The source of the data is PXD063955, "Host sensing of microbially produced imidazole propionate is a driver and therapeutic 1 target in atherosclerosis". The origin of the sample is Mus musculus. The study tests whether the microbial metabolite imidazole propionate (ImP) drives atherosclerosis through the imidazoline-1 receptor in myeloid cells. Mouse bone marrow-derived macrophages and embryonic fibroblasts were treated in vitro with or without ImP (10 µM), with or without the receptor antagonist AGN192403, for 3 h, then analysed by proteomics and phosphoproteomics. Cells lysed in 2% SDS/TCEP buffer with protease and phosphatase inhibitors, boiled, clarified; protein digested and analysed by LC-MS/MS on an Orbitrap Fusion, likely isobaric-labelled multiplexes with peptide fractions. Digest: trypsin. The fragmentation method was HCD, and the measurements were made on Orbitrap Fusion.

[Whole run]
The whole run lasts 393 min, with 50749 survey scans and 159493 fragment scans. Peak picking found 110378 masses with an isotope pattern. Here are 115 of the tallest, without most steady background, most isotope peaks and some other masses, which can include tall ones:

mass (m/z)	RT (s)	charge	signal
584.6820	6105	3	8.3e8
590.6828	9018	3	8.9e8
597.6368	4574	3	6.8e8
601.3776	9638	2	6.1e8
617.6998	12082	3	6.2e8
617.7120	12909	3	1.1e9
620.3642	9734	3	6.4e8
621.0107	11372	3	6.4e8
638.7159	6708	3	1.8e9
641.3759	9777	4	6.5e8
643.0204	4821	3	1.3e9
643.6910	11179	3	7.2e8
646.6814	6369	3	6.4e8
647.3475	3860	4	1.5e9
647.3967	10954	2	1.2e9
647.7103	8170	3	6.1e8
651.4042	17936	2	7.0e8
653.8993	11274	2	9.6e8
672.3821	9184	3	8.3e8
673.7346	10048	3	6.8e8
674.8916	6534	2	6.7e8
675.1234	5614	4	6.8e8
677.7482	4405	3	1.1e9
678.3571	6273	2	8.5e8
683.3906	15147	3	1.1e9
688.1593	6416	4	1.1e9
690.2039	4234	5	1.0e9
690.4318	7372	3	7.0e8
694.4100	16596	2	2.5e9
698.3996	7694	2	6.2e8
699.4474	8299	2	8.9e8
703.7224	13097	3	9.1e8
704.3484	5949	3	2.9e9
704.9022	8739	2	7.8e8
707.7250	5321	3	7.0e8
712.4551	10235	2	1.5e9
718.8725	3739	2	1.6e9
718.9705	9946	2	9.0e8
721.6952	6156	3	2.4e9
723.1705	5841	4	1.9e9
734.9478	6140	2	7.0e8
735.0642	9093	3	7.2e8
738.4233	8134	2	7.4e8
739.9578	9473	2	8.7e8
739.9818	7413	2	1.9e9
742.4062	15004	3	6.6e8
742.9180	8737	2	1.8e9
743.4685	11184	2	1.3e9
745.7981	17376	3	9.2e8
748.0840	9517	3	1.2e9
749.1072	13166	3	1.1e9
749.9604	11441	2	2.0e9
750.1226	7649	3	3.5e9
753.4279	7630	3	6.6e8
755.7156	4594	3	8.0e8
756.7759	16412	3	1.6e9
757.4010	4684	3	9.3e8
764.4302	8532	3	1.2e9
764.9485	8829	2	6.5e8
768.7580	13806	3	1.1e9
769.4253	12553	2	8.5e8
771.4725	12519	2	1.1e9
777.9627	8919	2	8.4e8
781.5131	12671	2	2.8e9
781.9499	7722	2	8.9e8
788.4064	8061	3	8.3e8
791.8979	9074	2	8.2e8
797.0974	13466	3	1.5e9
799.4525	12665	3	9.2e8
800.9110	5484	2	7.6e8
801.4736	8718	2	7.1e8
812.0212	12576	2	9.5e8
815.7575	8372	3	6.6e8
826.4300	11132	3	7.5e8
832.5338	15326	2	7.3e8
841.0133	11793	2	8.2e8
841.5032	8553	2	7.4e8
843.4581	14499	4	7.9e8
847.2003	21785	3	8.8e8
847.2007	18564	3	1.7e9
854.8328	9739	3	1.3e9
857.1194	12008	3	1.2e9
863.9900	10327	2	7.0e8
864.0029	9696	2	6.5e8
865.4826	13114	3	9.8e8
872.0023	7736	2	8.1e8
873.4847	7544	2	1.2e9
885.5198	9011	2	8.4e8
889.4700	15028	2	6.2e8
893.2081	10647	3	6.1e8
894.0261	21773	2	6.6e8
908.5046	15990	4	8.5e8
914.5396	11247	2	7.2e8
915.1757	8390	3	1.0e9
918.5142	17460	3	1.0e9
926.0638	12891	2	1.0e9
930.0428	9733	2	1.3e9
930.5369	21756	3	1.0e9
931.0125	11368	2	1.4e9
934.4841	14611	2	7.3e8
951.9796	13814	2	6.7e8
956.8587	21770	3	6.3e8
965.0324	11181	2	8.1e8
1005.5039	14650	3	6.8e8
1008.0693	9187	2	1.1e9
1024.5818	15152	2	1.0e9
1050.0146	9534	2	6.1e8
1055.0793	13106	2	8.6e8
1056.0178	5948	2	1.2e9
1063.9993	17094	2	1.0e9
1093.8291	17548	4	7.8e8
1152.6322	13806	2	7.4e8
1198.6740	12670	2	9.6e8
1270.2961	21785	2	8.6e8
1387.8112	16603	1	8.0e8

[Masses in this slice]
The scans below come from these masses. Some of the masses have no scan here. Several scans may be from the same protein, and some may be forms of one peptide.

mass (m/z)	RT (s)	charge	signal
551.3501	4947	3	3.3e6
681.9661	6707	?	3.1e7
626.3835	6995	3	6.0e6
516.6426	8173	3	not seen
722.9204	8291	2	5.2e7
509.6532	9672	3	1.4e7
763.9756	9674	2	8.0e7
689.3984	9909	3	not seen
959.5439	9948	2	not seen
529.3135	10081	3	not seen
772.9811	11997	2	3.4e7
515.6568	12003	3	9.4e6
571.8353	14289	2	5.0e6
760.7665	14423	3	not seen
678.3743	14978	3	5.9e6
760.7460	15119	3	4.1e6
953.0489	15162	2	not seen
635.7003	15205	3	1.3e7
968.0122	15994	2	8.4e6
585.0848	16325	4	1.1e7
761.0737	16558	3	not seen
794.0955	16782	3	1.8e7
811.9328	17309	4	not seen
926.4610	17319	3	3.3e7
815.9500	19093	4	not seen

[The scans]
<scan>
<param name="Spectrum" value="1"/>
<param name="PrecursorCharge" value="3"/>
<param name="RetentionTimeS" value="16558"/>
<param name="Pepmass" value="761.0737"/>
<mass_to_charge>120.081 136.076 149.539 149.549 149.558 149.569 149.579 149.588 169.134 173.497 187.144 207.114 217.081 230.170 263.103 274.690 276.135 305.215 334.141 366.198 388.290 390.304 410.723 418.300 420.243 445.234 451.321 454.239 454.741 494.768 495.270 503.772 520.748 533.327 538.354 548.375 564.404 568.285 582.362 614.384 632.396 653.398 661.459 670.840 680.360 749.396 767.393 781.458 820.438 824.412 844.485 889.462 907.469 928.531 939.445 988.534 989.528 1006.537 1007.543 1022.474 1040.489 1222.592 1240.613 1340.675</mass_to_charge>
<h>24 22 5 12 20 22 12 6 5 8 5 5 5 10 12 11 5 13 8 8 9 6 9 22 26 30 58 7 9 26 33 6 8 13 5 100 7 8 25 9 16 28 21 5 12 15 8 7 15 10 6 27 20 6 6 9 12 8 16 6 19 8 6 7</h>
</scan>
Interpretation: [+304.2071]-DPYSGN[+0.9840]TISLFQAMK[+304.2071]
Certainty: 99%
Next best: none close
Fragment assignments: 120.08 imm. F, 136.08 imm. Y, 305.22 tag ion, 420.24 b(1), 451.32 y(1), 582.36 y(2), 653.40 y(3), 680.36 b(3), 767.39 b(4), 781.46 y(4), 824.41 b(5), 928.53 y(5), 939.45 b(6), 1022.47 b(7)-H2O, 1040.49 b(7), 1222.59 b(9)-H2O, 1240.61 b(9)

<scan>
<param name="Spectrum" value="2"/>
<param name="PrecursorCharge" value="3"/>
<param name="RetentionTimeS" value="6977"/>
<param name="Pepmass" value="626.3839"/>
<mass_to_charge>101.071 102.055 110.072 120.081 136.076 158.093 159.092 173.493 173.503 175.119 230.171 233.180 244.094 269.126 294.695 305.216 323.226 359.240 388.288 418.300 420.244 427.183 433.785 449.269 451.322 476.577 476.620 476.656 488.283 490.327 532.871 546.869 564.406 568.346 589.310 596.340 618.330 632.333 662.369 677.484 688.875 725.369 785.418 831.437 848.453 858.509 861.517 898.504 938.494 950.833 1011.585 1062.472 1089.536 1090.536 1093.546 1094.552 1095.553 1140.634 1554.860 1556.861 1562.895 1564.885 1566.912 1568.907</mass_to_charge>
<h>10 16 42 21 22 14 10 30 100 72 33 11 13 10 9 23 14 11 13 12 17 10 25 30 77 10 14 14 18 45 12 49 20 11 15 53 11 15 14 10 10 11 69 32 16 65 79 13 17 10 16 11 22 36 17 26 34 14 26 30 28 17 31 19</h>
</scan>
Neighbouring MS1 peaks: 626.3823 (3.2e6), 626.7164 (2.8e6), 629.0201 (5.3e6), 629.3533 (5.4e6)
Interpretation: [+304.2071]-K[+304.2071]ELIPAEEALR
Certainty: 99%
Next best: none close
Fragment assignments: 102.06 imm. E, 158.09 y(1)-NH3, 175.12 y(1), 305.22 tag ion, 359.24 y(3), 427.18 PAEE internal, 433.79 b(2)^2, 488.28 y(4), 490.33 b(3)^2, 546.87 b(4)^2, 785.42 y(7), 898.50 y(8), 1011.59 y(9), 1140.63 y(10)

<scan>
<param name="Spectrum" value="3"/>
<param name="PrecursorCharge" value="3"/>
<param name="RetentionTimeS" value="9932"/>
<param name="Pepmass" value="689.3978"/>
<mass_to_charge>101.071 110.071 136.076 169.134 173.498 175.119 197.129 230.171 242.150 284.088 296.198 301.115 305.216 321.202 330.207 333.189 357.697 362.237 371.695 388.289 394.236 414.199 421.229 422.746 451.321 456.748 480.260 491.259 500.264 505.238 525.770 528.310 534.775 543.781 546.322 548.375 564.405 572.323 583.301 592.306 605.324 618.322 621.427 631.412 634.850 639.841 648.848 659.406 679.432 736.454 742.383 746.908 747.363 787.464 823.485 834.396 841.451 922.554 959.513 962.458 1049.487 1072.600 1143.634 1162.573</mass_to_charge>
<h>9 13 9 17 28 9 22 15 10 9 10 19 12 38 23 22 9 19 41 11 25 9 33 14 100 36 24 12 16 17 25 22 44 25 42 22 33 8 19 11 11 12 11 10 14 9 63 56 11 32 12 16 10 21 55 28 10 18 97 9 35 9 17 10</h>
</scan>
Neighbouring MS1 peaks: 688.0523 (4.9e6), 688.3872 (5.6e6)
Interpretation: [+304.2071]-GPSLQGDLAVSGDIK[+304.2071] at M+1
Certainty: 90%
Next best: none close
Fragment assignments: 101.07 imm. Q, 301.12 QGD internal, 305.22 tag ion, 362.24 b(1), 414.20 LQGD internal, 451.32 y(1), 528.31 b(3)-H2O, 546.32 b(3), 564.41 y(2), 631.41 a(4), 659.41 b(4), 679.43 y(3), 736.45 y(4), 787.46 b(5), 823.49 y(5), 922.55 y(6), 959.51 b(7), 1072.60 b(8), 1143.63 b(9)

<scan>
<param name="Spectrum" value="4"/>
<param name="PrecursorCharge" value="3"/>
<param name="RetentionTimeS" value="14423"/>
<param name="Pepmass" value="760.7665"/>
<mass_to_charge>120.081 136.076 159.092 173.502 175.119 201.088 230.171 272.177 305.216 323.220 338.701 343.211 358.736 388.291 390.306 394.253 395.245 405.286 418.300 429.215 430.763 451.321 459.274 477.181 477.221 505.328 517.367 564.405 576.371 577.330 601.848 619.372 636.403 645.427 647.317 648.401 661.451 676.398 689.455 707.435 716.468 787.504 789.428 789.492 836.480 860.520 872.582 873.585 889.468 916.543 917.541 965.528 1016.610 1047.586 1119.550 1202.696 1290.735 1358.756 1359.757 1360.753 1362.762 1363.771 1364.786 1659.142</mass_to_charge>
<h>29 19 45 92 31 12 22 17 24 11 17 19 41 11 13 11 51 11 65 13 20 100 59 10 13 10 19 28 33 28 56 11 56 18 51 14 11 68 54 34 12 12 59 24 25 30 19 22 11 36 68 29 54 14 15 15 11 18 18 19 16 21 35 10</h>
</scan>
Interpretation: [+304.2071]-GTNVIAGVWLEEAGQK[+304.2071]
Certainty: 99%
Next best: none close
Fragment assignments: 159.09 imm. W, 305.22 tag ion, 429.22 WLE internal, 451.32 y(1), 577.33 b(3), 619.37 y(3)-NH3, 636.40 y(3), 648.40 a(4), 676.40 b(4), 707.44 y(4), 836.48 y(5), 860.52 b(6), 917.54 b(7), 965.53 y(6), 1016.61 b(8), 1202.70 b(9), 1363.77 y(9)

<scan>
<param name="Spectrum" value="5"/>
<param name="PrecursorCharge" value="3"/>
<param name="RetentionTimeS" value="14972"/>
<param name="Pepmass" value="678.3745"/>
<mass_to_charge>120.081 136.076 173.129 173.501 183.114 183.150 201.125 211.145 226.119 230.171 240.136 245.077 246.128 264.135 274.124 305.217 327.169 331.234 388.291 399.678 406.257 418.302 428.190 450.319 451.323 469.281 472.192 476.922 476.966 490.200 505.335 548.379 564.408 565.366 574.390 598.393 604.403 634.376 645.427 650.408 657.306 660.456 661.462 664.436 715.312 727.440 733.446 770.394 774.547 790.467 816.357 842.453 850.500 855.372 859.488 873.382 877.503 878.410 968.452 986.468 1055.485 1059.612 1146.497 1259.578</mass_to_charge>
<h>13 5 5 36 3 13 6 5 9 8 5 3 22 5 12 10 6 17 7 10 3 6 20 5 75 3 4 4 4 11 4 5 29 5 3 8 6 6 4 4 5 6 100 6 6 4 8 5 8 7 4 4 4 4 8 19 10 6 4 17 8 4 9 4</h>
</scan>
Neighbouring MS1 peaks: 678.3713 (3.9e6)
Interpretation: C[+57.0215]ITDPQTGLC[+57.0215]LLPLK[+304.2071]
Certainty: 99%
Next best: none close
Fragment assignments: 183.15 LP-CO internal, 211.15 LP internal, 226.12 PQ internal, 246.13 a(2), 274.12 b(2), 305.22 tag ion, 327.17 PQT internal, 331.23 y(3)^2, 451.32 y(1), 472.19 b(4)-H2O, 490.20 b(4), 564.41 y(2), 657.31 PQTGLC[+57.0215] internal, 661.46 y(3), 715.31 b(6), 774.55 y(4), 816.36 b(7), 855.37 b(8)-H2O, 873.38 b(8), 968.45 b(9)-H2O, 986.47 b(9), 1146.50 b(10), 1259.58 b(11)

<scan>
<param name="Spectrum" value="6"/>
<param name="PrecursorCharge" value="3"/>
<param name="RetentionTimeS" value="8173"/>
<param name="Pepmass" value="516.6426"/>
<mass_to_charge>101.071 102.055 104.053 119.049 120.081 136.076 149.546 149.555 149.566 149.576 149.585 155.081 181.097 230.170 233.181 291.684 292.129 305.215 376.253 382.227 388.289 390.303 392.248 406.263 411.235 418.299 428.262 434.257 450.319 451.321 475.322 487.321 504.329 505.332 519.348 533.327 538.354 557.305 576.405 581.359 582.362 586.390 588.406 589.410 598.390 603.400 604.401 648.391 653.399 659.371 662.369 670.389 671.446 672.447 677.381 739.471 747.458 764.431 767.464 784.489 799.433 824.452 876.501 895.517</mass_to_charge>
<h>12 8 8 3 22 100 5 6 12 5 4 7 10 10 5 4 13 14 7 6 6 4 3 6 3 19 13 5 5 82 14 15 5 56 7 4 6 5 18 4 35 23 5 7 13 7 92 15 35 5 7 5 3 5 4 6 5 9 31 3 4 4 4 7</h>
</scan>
Interpretation: [+304.2071]-LSVYQAMK[+304.2071]
Certainty: 99%
Next best: none close
Fragment assignments: 101.07 imm. Q, 104.05 imm. M, 136.08 imm. Y, 291.68 y(2)^2, 292.13 YQ internal, 305.22 tag ion, 390.30 a(1), 418.30 b(1), 451.32 y(1), 487.32 b(2)-H2O, 505.33 b(2), 557.31 y(7)-NH3^2, 576.41 a(3), 582.36 y(2), 586.39 b(3)-H2O, 604.40 b(3), 653.40 y(3), 739.47 a(4), 764.43 y(4)-NH3, 767.46 b(4), 895.52 b(5)

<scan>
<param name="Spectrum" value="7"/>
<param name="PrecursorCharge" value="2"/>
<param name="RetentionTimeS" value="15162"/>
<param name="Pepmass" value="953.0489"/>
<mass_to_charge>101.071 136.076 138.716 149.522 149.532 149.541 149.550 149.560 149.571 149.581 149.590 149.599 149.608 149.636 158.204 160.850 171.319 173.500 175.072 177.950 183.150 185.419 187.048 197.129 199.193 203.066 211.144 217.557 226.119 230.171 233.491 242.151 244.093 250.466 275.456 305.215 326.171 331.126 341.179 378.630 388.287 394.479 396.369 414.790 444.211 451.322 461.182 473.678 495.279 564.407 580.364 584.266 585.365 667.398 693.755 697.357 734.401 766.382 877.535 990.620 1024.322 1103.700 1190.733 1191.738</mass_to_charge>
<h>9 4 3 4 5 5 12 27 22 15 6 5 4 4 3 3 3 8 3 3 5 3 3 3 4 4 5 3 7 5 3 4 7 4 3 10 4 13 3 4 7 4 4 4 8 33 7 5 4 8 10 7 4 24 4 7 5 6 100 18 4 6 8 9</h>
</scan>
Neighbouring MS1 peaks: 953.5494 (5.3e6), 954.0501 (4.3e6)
Interpretation: SDQLTGLSLLPLSEK[+304.2071]
Certainty: 99%
Next best: none close
Fragment assignments: 101.07 imm. Q, 175.07 a(2), 183.15 LP-CO internal, 203.07 b(2), 211.14 LP internal, 242.15 QL internal, 244.09 DQ internal, 305.22 tag ion, 331.13 b(3), 444.21 b(4), 451.32 y(1), 580.36 y(2), 584.27 b(6)-H2O, 667.40 y(3), 697.36 b(7)-H2O, 877.54 y(5), 990.62 y(6), 1103.70 y(7), 1190.73 y(8), 1191.74 y(8)+i

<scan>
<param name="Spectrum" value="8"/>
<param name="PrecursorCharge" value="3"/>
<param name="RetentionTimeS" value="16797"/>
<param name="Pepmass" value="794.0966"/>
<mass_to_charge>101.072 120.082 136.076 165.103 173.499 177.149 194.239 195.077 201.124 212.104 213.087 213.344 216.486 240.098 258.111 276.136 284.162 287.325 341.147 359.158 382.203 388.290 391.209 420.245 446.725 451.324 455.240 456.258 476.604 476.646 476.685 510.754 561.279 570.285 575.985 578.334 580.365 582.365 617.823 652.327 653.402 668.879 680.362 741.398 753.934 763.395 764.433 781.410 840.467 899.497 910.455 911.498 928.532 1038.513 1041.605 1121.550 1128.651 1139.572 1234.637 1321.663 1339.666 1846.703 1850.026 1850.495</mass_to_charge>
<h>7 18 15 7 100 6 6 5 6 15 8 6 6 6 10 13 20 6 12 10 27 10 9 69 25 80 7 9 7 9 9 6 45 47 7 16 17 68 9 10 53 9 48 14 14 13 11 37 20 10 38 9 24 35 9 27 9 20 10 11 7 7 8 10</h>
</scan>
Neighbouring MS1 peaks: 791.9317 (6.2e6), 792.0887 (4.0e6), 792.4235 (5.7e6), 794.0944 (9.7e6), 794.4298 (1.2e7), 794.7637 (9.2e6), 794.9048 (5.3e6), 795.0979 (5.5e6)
Interpretation: [+304.2071]-DPYTEQTISLFQAMK[+304.2071]
Certainty: 99%
Next best: none close
Fragment assignments: 101.07 imm. Q, 120.08 imm. F, 136.08 imm. Y, 201.12 IS internal, 240.10 EQ-H2O internal, 258.11 EQ internal, 276.14 FQ internal, 341.15 TEQ-H2O internal, 359.16 TEQ internal, 420.25 b(1), 451.32 y(1), 456.26 y(5)-NH3^2, 582.37 y(2), 653.40 y(3), 680.36 b(3), 763.40 b(4)-H2O, 764.43 y(4)-NH3, 781.41 b(4), 910.46 b(5), 911.50 y(5)-NH3, 928.53 y(5), 1038.51 b(6), 1121.55 b(7)-H2O, 1128.65 y(7), 1139.57 b(7), 1234.64 b(8)-H2O, 1321.66 b(9)-H2O

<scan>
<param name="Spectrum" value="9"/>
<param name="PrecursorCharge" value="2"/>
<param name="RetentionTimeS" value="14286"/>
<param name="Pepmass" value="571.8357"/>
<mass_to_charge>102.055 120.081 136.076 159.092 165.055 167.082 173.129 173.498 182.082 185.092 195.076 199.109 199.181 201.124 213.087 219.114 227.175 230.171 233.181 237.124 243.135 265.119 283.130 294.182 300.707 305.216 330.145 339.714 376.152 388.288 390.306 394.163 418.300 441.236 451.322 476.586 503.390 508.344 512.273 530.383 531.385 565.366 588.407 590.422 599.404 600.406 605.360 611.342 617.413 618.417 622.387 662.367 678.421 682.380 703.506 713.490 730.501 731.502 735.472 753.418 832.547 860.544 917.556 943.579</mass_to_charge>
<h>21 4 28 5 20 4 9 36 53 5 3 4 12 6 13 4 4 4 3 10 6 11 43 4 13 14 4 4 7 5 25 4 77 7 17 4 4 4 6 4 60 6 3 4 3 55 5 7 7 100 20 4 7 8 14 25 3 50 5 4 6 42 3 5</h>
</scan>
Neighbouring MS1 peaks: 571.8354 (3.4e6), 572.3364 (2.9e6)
Interpretation: [+304.2071]-IISLETY
Certainty: 99%
Next best: none close
Fragment assignments: 102.06 imm. E, 136.08 imm. Y, 173.13 IS-CO internal, 182.08 y(1), 201.12 IS internal, 243.14 LE internal, 265.12 y(2)-H2O, 283.13 y(2), 305.22 tag ion, 390.31 a(1), 394.16 y(3)-H2O, 418.30 b(1), 503.39 a(2), 531.39 b(2), 590.42 a(3), 600.41 b(3)-H2O, 618.42 b(3), 703.51 a(4), 713.49 b(4)-H2O, 731.50 b(4), 832.55 a(5), 860.54 b(5), 943.58 b(6)-H2O

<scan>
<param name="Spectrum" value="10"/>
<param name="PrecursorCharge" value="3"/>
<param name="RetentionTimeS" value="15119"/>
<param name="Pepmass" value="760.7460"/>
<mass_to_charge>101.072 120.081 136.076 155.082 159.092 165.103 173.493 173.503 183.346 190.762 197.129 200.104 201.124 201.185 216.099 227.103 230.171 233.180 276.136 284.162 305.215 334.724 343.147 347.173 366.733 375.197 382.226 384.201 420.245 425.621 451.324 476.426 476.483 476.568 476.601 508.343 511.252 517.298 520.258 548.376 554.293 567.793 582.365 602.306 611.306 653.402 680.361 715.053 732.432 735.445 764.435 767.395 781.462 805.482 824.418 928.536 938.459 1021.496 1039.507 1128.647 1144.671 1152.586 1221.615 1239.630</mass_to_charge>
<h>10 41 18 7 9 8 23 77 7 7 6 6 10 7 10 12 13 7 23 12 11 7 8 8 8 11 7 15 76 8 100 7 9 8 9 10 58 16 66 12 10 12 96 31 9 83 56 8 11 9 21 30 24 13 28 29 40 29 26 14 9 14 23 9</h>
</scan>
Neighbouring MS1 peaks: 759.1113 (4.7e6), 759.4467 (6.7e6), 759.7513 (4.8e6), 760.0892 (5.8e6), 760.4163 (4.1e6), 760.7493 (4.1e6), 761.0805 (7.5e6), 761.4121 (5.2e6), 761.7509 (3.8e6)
Compared with scan 1, this peptide measures about 0.98 Da lighter. Recurring here: that scan's b(3), b(4), b(5), y(1), y(2), y(3), y(4) and y(5). Shifted by that mass: that scan's b(6) to 938.46, b(7) to 1039.51, b(9) to 1239.63.
Interpretation: [+304.2071]-DPYSGNTISLFQAMK[+304.2071]
Certainty: 99%
Next best: none close
Fragment assignments: 101.07 imm. Q, 120.08 imm. F, 136.08 imm. Y, 200.10 QA internal, 201.12 IS internal, 216.10 NT internal, 276.14 FQ internal, 305.22 tag ion, 347.17 FQA internal, 420.25 b(1), 451.32 y(1), 517.30 b(2), 582.37 y(2), 653.40 y(3), 680.36 b(3), 764.44 y(4)-NH3, 767.40 b(4), 781.46 y(4), 824.42 b(5), 928.54 y(5), 938.46 b(6), 1021.50 b(7)-H2O, 1039.51 b(7), 1128.65 y(7), 1152.59 b(8), 1221.62 b(9)-H2O, 1239.63 b(9)

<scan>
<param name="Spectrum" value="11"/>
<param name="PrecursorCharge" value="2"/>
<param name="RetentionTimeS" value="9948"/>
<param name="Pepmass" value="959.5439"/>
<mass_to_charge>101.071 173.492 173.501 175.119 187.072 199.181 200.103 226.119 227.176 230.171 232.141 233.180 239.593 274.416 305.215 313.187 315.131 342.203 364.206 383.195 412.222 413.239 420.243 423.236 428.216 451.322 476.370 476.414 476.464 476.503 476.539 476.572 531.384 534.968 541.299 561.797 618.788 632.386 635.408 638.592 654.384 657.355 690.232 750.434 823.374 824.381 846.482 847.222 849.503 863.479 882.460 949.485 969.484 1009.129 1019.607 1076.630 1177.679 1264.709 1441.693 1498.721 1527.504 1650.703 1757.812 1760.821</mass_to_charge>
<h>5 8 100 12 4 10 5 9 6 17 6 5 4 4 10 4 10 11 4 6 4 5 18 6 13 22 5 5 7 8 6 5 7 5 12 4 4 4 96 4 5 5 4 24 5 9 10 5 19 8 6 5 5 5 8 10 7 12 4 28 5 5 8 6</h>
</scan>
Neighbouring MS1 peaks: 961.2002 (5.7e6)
Interpretation: LLDAQLSTGGIVDPSK[+304.2071]
Certainty: 99%
Next best: none close
Fragment assignments: 101.07 imm. Q, 199.18 a(2), 227.18 b(2), 305.22 tag ion, 313.19 AQL internal, 315.13 DAQ internal, 342.20 b(3), 413.24 b(4), 428.22 LDAQ internal, 451.32 y(1), 541.30 b(5), 635.41 y(3), 654.38 b(6), 750.43 y(4), 849.50 y(5), 882.46 b(9)-NH3, 1019.61 y(7), 1076.63 y(8), 1177.68 y(9), 1264.71 y(10)

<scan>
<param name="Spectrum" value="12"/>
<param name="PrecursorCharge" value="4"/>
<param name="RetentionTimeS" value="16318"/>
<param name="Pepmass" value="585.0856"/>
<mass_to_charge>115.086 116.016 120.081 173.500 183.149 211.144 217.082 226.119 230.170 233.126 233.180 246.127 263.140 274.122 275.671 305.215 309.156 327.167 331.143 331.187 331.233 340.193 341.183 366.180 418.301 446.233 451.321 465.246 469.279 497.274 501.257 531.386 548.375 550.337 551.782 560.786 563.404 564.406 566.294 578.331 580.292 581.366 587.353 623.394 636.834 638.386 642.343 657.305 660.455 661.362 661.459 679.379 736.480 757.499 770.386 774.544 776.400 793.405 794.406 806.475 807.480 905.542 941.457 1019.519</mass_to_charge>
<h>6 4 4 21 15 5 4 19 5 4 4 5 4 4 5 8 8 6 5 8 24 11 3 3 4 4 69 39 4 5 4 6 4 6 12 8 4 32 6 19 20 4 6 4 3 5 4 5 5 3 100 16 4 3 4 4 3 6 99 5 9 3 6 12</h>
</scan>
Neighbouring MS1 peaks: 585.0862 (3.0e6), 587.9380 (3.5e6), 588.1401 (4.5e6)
Relative to scan 5, the neutral mass is about 304.21 Da heavier. Recurring here: that scan's y(1), y(2), y(3), y(3)^2 and y(4). Moved by the same mass: scan 5's b(2) to 578.33, b(4) to 794.41, b(6) to 1019.52.
Interpretation: [+304.2071]-C[+57.0215]ITDPQTGLC[+57.0215]LLPLK[+304.2071]
Certainty: 99%
Next best: none close
Fragment assignments: 183.15 LP-CO internal, 211.14 LP internal, 217.08 TD internal, 226.12 PQ internal, 246.13 LC[+57.0215]-CO internal, 274.12 LC[+57.0215] internal, 305.22 tag ion, 309.16 PQT-H2O internal, 327.17 PQT internal, 331.14 GLC[+57.0215] internal, 331.23 y(3)^2, 451.32 y(1), 465.25 b(1), 497.27 PQTGL internal, 550.34 a(2), 564.41 y(2), 578.33 b(2), 657.31 PQTGLC[+57.0215] internal, 661.36 b(3)-H2O, 661.46 y(3), 679.38 b(3), 774.54 y(4), 776.40 b(4)-H2O, 794.41 b(4), 1019.52 b(6)

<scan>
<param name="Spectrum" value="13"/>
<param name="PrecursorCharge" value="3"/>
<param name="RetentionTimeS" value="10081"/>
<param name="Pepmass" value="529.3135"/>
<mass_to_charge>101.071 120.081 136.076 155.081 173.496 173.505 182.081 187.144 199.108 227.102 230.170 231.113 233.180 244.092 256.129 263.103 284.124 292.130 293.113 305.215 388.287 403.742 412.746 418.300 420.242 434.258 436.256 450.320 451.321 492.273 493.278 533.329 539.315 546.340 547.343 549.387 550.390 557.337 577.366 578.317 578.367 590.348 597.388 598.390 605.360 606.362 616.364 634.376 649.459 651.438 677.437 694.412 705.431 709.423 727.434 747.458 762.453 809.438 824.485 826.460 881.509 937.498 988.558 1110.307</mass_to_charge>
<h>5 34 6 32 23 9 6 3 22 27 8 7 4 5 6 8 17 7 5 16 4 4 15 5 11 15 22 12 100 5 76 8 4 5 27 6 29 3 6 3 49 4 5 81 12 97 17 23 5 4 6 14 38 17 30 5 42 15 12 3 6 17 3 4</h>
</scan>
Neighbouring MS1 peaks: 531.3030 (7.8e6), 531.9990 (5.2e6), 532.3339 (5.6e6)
Interpretation: [+304.2071]-MGIVGPEFK[+304.2071]
Certainty: 99%
Next best: none close
Fragment assignments: 120.08 imm. F, 155.08 GP internal, 199.11 PE-CO internal, 227.10 PE internal, 284.12 GPE internal, 305.22 tag ion, 403.74 y(4)-H2O^2, 412.75 y(4)^2, 436.26 b(1), 451.32 y(1), 493.28 b(2), 578.37 a(3), 598.39 y(2), 606.36 b(3), 677.44 a(4), 705.43 b(4), 709.42 y(3)-H2O, 727.43 y(3), 762.45 b(5), 824.49 y(4), 881.51 y(5), 988.56 b(7)

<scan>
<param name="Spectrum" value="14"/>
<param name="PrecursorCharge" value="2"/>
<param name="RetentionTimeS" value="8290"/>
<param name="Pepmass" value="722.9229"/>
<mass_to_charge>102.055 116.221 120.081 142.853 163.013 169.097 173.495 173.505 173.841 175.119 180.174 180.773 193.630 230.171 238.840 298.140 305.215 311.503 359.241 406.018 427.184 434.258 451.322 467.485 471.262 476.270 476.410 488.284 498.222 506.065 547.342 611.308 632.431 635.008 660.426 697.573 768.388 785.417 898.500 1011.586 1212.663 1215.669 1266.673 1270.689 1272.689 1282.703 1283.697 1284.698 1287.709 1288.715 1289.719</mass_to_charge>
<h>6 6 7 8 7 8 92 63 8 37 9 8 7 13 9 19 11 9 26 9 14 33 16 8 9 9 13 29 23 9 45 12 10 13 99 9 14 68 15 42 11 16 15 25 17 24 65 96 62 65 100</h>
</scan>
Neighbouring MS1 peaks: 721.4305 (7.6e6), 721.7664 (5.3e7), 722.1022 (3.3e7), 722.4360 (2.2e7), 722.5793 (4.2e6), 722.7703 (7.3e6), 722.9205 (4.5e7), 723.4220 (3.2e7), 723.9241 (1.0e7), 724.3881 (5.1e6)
Relative to scan 2, the neutral mass is about 432.30 Da lighter. Recurring here: scan 2's y(1), y(3), y(4), y(7), y(8) and y(9).
Interpretation: [+304.2071]-ELIPAEEALR
Certainty: 85%
Next best: none close
Fragment assignments: 102.06 imm. E, 175.12 y(1), 298.14 PAE internal, 305.22 tag ion, 359.24 y(3), 427.18 PAEE internal, 434.26 b(1), 471.26 y(4)-NH3, 488.28 y(4), 498.22 PAEEA internal, 547.34 b(2), 611.31 PAEEAL internal, 632.43 a(3), 660.43 b(3), 768.39 y(7)-NH3, 785.42 y(7), 898.50 y(8), 1011.59 y(9)

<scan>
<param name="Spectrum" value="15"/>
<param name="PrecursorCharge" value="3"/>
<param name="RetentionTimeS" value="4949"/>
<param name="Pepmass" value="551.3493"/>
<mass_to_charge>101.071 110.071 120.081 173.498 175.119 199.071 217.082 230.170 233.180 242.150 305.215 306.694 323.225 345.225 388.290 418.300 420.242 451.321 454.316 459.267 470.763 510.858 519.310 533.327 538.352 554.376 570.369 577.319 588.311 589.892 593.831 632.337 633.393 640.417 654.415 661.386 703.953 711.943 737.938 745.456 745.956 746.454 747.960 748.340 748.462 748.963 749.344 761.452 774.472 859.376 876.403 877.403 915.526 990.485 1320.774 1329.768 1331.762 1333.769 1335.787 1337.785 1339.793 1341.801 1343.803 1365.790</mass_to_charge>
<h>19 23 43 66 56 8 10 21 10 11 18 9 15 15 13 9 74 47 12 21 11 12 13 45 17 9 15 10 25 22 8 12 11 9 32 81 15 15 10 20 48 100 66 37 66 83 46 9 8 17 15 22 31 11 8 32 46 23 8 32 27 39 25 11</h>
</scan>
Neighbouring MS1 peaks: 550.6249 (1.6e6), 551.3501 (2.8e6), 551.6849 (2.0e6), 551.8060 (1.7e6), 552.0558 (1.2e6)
Interpretation: [+304.2071]-K[+304.2071]GLLSAEVAR
Certainty: 90%
Next best: none close
Fragment assignments: 175.12 y(1), 305.22 tag ion, 345.23 y(3), 454.32 b(3)^2, 510.86 b(4)^2, 554.38 b(5)^2, 589.89 b(6)^2, 632.34 y(6), 654.42 b(7)^2, 703.95 b(8)^2, 915.53 y(9)
Looks chimeric with: [+304.2071]-DLQLQC[+57.0215]EANVR (3+), giving 459.27 y(4), 533.33 b(2), 588.31 y(5), 661.39 b(3), 748.34 y(6), 774.47 b(4), 876.40 y(7)

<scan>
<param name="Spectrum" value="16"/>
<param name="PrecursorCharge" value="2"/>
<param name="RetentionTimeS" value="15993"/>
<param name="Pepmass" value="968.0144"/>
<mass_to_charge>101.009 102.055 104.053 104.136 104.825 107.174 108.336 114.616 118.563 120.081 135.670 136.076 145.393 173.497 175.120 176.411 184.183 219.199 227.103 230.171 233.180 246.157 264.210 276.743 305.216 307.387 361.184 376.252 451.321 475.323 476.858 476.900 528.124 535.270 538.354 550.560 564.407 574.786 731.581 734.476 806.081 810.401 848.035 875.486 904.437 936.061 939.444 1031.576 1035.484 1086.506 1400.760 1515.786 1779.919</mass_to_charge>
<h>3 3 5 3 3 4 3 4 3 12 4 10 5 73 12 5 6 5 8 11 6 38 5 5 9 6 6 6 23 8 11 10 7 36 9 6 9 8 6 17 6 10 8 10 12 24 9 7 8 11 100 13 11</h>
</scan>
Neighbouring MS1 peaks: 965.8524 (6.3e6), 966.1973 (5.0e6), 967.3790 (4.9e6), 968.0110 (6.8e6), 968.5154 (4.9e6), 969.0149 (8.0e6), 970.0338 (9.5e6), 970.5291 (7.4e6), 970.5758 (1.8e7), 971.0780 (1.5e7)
Interpretation: [+304.2071]-DDPSGQMLLLLSDAR
Certainty: 99%
Next best: none close
Fragment assignments: 104.05 imm. M, 175.12 y(1), 246.16 y(2), 305.22 tag ion, 361.18 y(3), 535.27 b(2), 904.44 b(6), 1035.48 b(7), 1400.76 y(13), 1515.79 y(14)

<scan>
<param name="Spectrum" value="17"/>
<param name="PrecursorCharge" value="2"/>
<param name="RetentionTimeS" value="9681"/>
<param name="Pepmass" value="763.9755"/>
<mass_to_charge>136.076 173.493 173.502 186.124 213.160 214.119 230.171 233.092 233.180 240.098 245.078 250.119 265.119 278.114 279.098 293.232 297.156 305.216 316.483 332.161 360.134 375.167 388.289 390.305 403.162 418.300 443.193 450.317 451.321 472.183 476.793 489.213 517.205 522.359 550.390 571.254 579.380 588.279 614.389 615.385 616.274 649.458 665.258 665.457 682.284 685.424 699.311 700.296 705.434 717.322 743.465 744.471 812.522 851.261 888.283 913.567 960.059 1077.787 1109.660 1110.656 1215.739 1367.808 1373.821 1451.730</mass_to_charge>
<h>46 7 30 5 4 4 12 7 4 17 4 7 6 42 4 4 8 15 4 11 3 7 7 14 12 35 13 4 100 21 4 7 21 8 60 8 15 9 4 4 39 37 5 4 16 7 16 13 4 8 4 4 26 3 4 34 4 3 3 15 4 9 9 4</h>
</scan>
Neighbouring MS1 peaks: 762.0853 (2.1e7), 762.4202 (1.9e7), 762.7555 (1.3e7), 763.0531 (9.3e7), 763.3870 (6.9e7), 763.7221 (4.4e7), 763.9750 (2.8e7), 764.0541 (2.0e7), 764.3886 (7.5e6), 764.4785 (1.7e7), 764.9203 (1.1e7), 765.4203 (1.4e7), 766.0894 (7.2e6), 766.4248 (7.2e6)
Interpretation: [+304.2071]-LPVEVAYK[+304.2071]
Certainty: 95%
Next best: none close
Fragment assignments: 136.08 imm. Y, 305.22 tag ion, 390.31 a(1), 418.30 b(1), 451.32 y(1), 614.39 y(2), 685.42 y(3), 743.47 b(4), 913.57 b(6), 1109.66 y(7)

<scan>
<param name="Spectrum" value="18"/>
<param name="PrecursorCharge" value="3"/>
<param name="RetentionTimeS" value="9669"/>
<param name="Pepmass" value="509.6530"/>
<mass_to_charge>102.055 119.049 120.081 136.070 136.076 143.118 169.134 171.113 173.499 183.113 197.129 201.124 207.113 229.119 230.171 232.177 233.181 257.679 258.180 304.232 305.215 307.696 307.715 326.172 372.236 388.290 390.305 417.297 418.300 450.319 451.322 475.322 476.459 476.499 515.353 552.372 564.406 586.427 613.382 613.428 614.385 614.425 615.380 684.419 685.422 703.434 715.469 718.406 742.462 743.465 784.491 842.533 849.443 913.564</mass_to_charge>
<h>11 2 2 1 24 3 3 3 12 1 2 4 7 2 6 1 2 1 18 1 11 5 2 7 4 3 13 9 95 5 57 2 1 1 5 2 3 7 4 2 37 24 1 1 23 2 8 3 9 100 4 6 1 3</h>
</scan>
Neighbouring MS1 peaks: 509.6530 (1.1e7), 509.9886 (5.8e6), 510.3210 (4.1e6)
The same neutral mass as scan 17, in a different charge state and at about the same time. Recurring here: that scan's b(1), b(4), b(6), y(1), y(2) and y(3).
Interpretation: [+304.2071]-LPVEVAYK[+304.2071]
Certainty: 99%
Next best: none close
Fragment assignments: 102.06 imm. E, 136.08 imm. Y, 143.12 VA-CO internal, 169.13 PV-CO internal, 171.11 VA internal, 197.13 PV internal, 201.12 VE-CO internal, 229.12 VE internal, 305.22 tag ion, 307.70 y(2)^2, 326.17 PVE internal, 390.31 a(1), 418.30 b(1), 451.32 y(1), 515.35 b(2), 586.43 a(3), 614.39 y(2), 614.43 b(3), 685.42 y(3), 715.47 a(4), 743.47 b(4), 784.49 y(4), 842.53 b(5), 913.56 b(6)

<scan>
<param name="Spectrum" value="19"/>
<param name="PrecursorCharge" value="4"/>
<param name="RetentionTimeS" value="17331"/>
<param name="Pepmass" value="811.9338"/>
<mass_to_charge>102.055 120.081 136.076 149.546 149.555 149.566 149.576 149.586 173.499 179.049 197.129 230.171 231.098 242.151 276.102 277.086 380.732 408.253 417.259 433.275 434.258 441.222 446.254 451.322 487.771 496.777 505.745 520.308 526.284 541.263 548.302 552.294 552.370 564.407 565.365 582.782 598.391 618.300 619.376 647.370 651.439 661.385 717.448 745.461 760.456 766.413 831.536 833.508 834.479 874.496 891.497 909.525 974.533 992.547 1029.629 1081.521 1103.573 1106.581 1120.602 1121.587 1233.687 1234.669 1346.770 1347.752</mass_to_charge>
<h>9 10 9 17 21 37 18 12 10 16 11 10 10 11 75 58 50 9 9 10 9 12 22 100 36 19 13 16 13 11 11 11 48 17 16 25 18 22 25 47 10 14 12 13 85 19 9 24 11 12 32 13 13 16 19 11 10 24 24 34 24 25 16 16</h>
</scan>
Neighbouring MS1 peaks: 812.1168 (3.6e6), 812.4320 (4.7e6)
Interpretation: [+304.2071]-SQVM[+15.9949]DEATALQLQEGLTSIEEVTK[+304.2071]
Certainty: 90%
Next best: none close
Fragment assignments: 102.06 imm. E, 451.32 y(1), 520.31 b(2), 552.37 y(2), 619.38 b(3), 651.44 y(3), 766.41 b(4), 909.53 y(5), 1081.52 b(7)

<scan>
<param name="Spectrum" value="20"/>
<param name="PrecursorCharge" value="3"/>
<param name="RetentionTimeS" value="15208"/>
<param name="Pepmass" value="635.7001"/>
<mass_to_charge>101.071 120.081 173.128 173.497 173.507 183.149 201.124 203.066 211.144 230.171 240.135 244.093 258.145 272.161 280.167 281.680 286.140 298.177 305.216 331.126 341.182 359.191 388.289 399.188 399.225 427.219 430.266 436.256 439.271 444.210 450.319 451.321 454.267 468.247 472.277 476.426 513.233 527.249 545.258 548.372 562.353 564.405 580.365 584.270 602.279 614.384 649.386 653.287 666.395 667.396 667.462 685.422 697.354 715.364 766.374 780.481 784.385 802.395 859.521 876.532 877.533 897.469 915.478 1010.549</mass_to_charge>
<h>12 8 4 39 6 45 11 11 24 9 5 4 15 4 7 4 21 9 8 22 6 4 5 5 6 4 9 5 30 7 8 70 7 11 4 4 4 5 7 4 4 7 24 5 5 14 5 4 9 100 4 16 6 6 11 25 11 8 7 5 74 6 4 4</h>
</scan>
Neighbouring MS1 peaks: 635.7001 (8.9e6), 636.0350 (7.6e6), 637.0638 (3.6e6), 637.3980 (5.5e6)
Same neutral mass as scan 7, in a different charge state. The peaks in common include scan 7's b(2), b(3), b(4), y(1), y(2), y(3) and y(5).
Interpretation: SDQLTGLSLLPLSEK[+304.2071]
Certainty: 99%
Next best: none close
Fragment assignments: 101.07 imm. Q, 173.13 LS-CO internal, 183.15 LP-CO internal, 201.12 LS internal, 203.07 b(2), 211.14 LP internal, 240.14 GLS-H2O internal, 244.09 DQ internal, 258.15 GLS internal, 272.16 LTG internal, 280.17 PLS-H2O internal, 281.68 y(2)-H2O^2, 298.18 PLS internal, 305.22 tag ion, 331.13 b(3), 359.19 TGLS internal, 427.22 PLSE internal, 430.27 y(5)-H2O^2, 439.27 y(5)^2, 444.21 b(4), 451.32 y(1), 527.25 b(5)-H2O, 545.26 b(5), 562.35 y(2)-H2O, 580.37 y(2), 584.27 b(6)-H2O, 602.28 b(6), 649.39 y(3)-H2O, 667.40 y(3), 697.35 b(7)-H2O, 715.36 b(7), 780.48 y(4), 784.39 b(8)-H2O, 802.40 b(8), 859.52 y(5)-H2O, 877.53 y(5), 897.47 b(9)-H2O, 915.48 b(9), 1010.55 b(10)-H2O

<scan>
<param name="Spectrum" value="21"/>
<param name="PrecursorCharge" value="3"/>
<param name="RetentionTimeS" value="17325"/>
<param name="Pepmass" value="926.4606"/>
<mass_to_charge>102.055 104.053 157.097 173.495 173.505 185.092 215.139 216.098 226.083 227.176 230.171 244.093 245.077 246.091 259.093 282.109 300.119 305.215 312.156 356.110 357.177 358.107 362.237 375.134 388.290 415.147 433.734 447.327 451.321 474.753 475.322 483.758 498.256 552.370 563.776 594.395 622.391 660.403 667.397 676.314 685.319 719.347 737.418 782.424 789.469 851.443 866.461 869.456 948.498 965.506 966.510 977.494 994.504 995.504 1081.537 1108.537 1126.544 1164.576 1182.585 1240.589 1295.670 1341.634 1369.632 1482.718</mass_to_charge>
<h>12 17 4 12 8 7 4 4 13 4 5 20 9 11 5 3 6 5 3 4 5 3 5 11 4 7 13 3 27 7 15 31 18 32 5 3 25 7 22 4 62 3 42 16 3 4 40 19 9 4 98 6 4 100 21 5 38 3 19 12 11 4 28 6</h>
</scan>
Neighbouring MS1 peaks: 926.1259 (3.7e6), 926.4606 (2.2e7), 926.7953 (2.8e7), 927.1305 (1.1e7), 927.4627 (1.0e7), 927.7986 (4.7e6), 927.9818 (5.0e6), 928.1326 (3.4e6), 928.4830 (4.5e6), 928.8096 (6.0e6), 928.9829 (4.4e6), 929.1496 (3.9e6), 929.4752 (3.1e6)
Interpretation: [+304.2071]-GLFDEEMNEILTDPSDDTK[+304.2071]
Certainty: 99%
Next best: none close
Fragment assignments: 102.06 imm. E, 104.05 imm. M, 157.10 PS-CO internal, 185.09 PS internal, 215.14 LT internal, 216.10 NE-CO internal, 226.08 NE-H2O internal, 227.18 IL internal, 244.09 NE internal, 245.08 DE internal, 246.09 MN internal, 259.09 EE internal, 282.11 DPS-H2O internal, 300.12 DPS internal, 305.22 tag ion, 357.18 NEI internal, 362.24 b(1), 375.13 EMN internal, 415.15 DPSD internal, 447.33 a(2), 451.32 y(1), 474.75 y(6)-H2O^2, 475.32 b(2), 483.76 y(6)^2, 552.37 y(2), 594.40 a(3), 622.39 b(3), 667.40 y(3), 737.42 b(4), 782.42 y(4), 851.44 y(5)-H2O, 866.46 b(5), 869.46 y(5), 948.50 y(6)-H2O, 966.51 y(6), 977.49 b(6)-H2O, 995.50 b(6), 1081.54 y(7), 1108.54 b(7)-H2O, 1126.54 b(7), 1164.58 y(8)-H2O, 1182.59 y(8), 1240.59 b(8), 1295.67 y(9), 1341.63 a(9), 1369.63 b(9), 1482.72 b(10)

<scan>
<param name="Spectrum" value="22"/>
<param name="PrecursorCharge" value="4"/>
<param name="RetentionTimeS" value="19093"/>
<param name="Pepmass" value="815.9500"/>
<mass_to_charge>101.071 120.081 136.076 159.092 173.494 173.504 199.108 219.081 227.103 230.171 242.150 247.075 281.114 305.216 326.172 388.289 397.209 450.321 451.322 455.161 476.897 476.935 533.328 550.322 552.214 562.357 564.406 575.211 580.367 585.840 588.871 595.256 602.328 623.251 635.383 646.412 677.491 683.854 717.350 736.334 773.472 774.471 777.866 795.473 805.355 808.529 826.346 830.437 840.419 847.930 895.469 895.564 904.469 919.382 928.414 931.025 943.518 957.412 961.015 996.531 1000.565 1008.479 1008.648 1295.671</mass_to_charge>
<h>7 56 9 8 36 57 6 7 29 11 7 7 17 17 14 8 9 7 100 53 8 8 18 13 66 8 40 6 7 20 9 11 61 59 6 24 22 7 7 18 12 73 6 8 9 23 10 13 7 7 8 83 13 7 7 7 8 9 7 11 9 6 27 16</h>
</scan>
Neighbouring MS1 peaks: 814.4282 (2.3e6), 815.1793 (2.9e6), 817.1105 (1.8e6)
Interpretation: [+304.2071]-DLLQPEVAVALLEAQAGTGHIIDPATSAR
Certainty: 99%
Next best: none close
Fragment assignments: 101.07 imm. Q, 242.15 AVA internal, 305.22 tag ion, 326.17 PEV internal, 397.21 PEVA internal, 533.33 b(2), 602.33 y(6), 646.41 b(3), 683.85 y(14)^2, 717.35 y(7), 774.47 b(4), 830.44 y(8), 847.93 y(17)^2, 895.47 y(18)-H2O^2, 904.47 y(18)^2, 943.52 y(9), 961.02 y(19)^2, 996.53 y(20)^2, 1000.57 b(6), 1295.67 y(13)

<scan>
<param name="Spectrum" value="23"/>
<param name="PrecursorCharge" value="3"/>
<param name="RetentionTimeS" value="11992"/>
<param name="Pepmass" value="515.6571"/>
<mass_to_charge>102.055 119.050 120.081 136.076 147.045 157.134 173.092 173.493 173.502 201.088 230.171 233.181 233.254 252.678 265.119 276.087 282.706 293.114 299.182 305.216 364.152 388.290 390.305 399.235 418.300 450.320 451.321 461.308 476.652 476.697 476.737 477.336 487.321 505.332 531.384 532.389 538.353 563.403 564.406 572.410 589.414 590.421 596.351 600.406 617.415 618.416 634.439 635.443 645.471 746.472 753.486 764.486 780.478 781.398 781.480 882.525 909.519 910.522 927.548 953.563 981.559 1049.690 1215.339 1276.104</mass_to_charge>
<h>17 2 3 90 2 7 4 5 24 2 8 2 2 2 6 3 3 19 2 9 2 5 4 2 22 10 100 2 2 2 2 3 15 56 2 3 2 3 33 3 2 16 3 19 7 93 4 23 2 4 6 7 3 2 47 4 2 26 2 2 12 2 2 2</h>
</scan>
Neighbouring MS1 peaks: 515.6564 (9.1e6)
Interpretation: [+304.2071]-LSIYEALK[+304.2071]
Certainty: 99%
Next best: none close
Fragment assignments: 102.06 imm. E, 136.08 imm. Y, 173.09 EA-CO internal, 201.09 EA internal, 265.12 YE-CO internal, 282.71 y(2)^2, 293.11 YE internal, 305.22 tag ion, 364.15 YEA internal, 390.31 a(1), 418.30 b(1), 451.32 y(1), 477.34 a(2), 487.32 b(2)-H2O, 505.33 b(2), 564.41 y(2), 590.42 a(3), 600.41 b(3)-H2O, 618.42 b(3), 635.44 y(3), 746.47 y(4)-H2O, 753.49 a(4), 764.49 y(4), 781.48 b(4), 882.53 a(5), 910.52 b(5), 927.55 y(5), 953.56 a(6), 981.56 b(6)

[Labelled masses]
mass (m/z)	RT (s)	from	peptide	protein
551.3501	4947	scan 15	[+304.2071]-K[+304.2071]GLLSAEVAR	Plec
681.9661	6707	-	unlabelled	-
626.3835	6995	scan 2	[+304.2071]-K[+304.2071]ELIPAEEALR	Plec
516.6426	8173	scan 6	[+304.2071]-LSVYQAMK[+304.2071]	Plec
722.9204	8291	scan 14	[+304.2071]-ELIPAEEALR	Plec
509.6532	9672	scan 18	[+304.2071]-LPVEVAYK[+304.2071]	Plec
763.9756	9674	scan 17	[+304.2071]-LPVEVAYK[+304.2071]	Plec
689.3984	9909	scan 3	[+304.2071]-GPSLQGDLAVSGDIK[+304.2071] at M+1	Ahnak
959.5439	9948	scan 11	LLDAQLSTGGIVDPSK[+304.2071]	Plec
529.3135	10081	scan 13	[+304.2071]-MGIVGPEFK[+304.2071]	Plec
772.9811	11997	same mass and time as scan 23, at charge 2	[+304.2071]-LSIYEALK[+304.2071]	Plec
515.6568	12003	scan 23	[+304.2071]-LSIYEALK[+304.2071]	Plec
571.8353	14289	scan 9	[+304.2071]-IISLETY	Plec
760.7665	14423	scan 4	[+304.2071]-GTNVIAGVWLEEAGQK[+304.2071]	Plec
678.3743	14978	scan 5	C[+57.0215]ITDPQTGLC[+57.0215]LLPLK[+304.2071]	Plec
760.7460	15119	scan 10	[+304.2071]-DPYSGNTISLFQAMK[+304.2071]	Plec
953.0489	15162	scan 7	SDQLTGLSLLPLSEK[+304.2071]	Plec
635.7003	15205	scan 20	SDQLTGLSLLPLSEK[+304.2071]	Plec
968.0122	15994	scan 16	[+304.2071]-DDPSGQMLLLLSDAR	Plec
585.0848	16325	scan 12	[+304.2071]-C[+57.0215]ITDPQTGLC[+57.0215]LLPLK[+304.2071]	Plec
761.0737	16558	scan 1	[+304.2071]-DPYSGN[+0.9840]TISLFQAMK[+304.2071]	Plec
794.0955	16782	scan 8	[+304.2071]-DPYTEQTISLFQAMK[+304.2071]	Plec
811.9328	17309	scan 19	[+304.2071]-SQVM[+15.9949]DEATALQLQEGLTSIEEVTK[+304.2071]	Plec
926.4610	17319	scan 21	[+304.2071]-GLFDEEMNEILTDPSDDTK[+304.2071]	Plec
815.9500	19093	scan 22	[+304.2071]-DLLQPEVAVALLEAQAGTGHIIDPATSAR	Plec

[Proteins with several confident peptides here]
- Scans 1, 2, 4, 5, 6, 7, 8, 9, 10, 11, 12, 13, 14, 15, 16, 17, 18, 19, 20, 21, 22 and 23: 18 peptides of Plectin (Plec, Q9QXS1). These scans cover residues 3166-3189, 3191-3219, 3277-3292, 3345-3359, 3582-3596, 3801-3807, 3856-3865, 3917-3942, 4011-4025, 4044-4067, 4091-4098, 4137-4145, 4205-4212, 4214-4232 and 4252-4266 of its 4691 residues.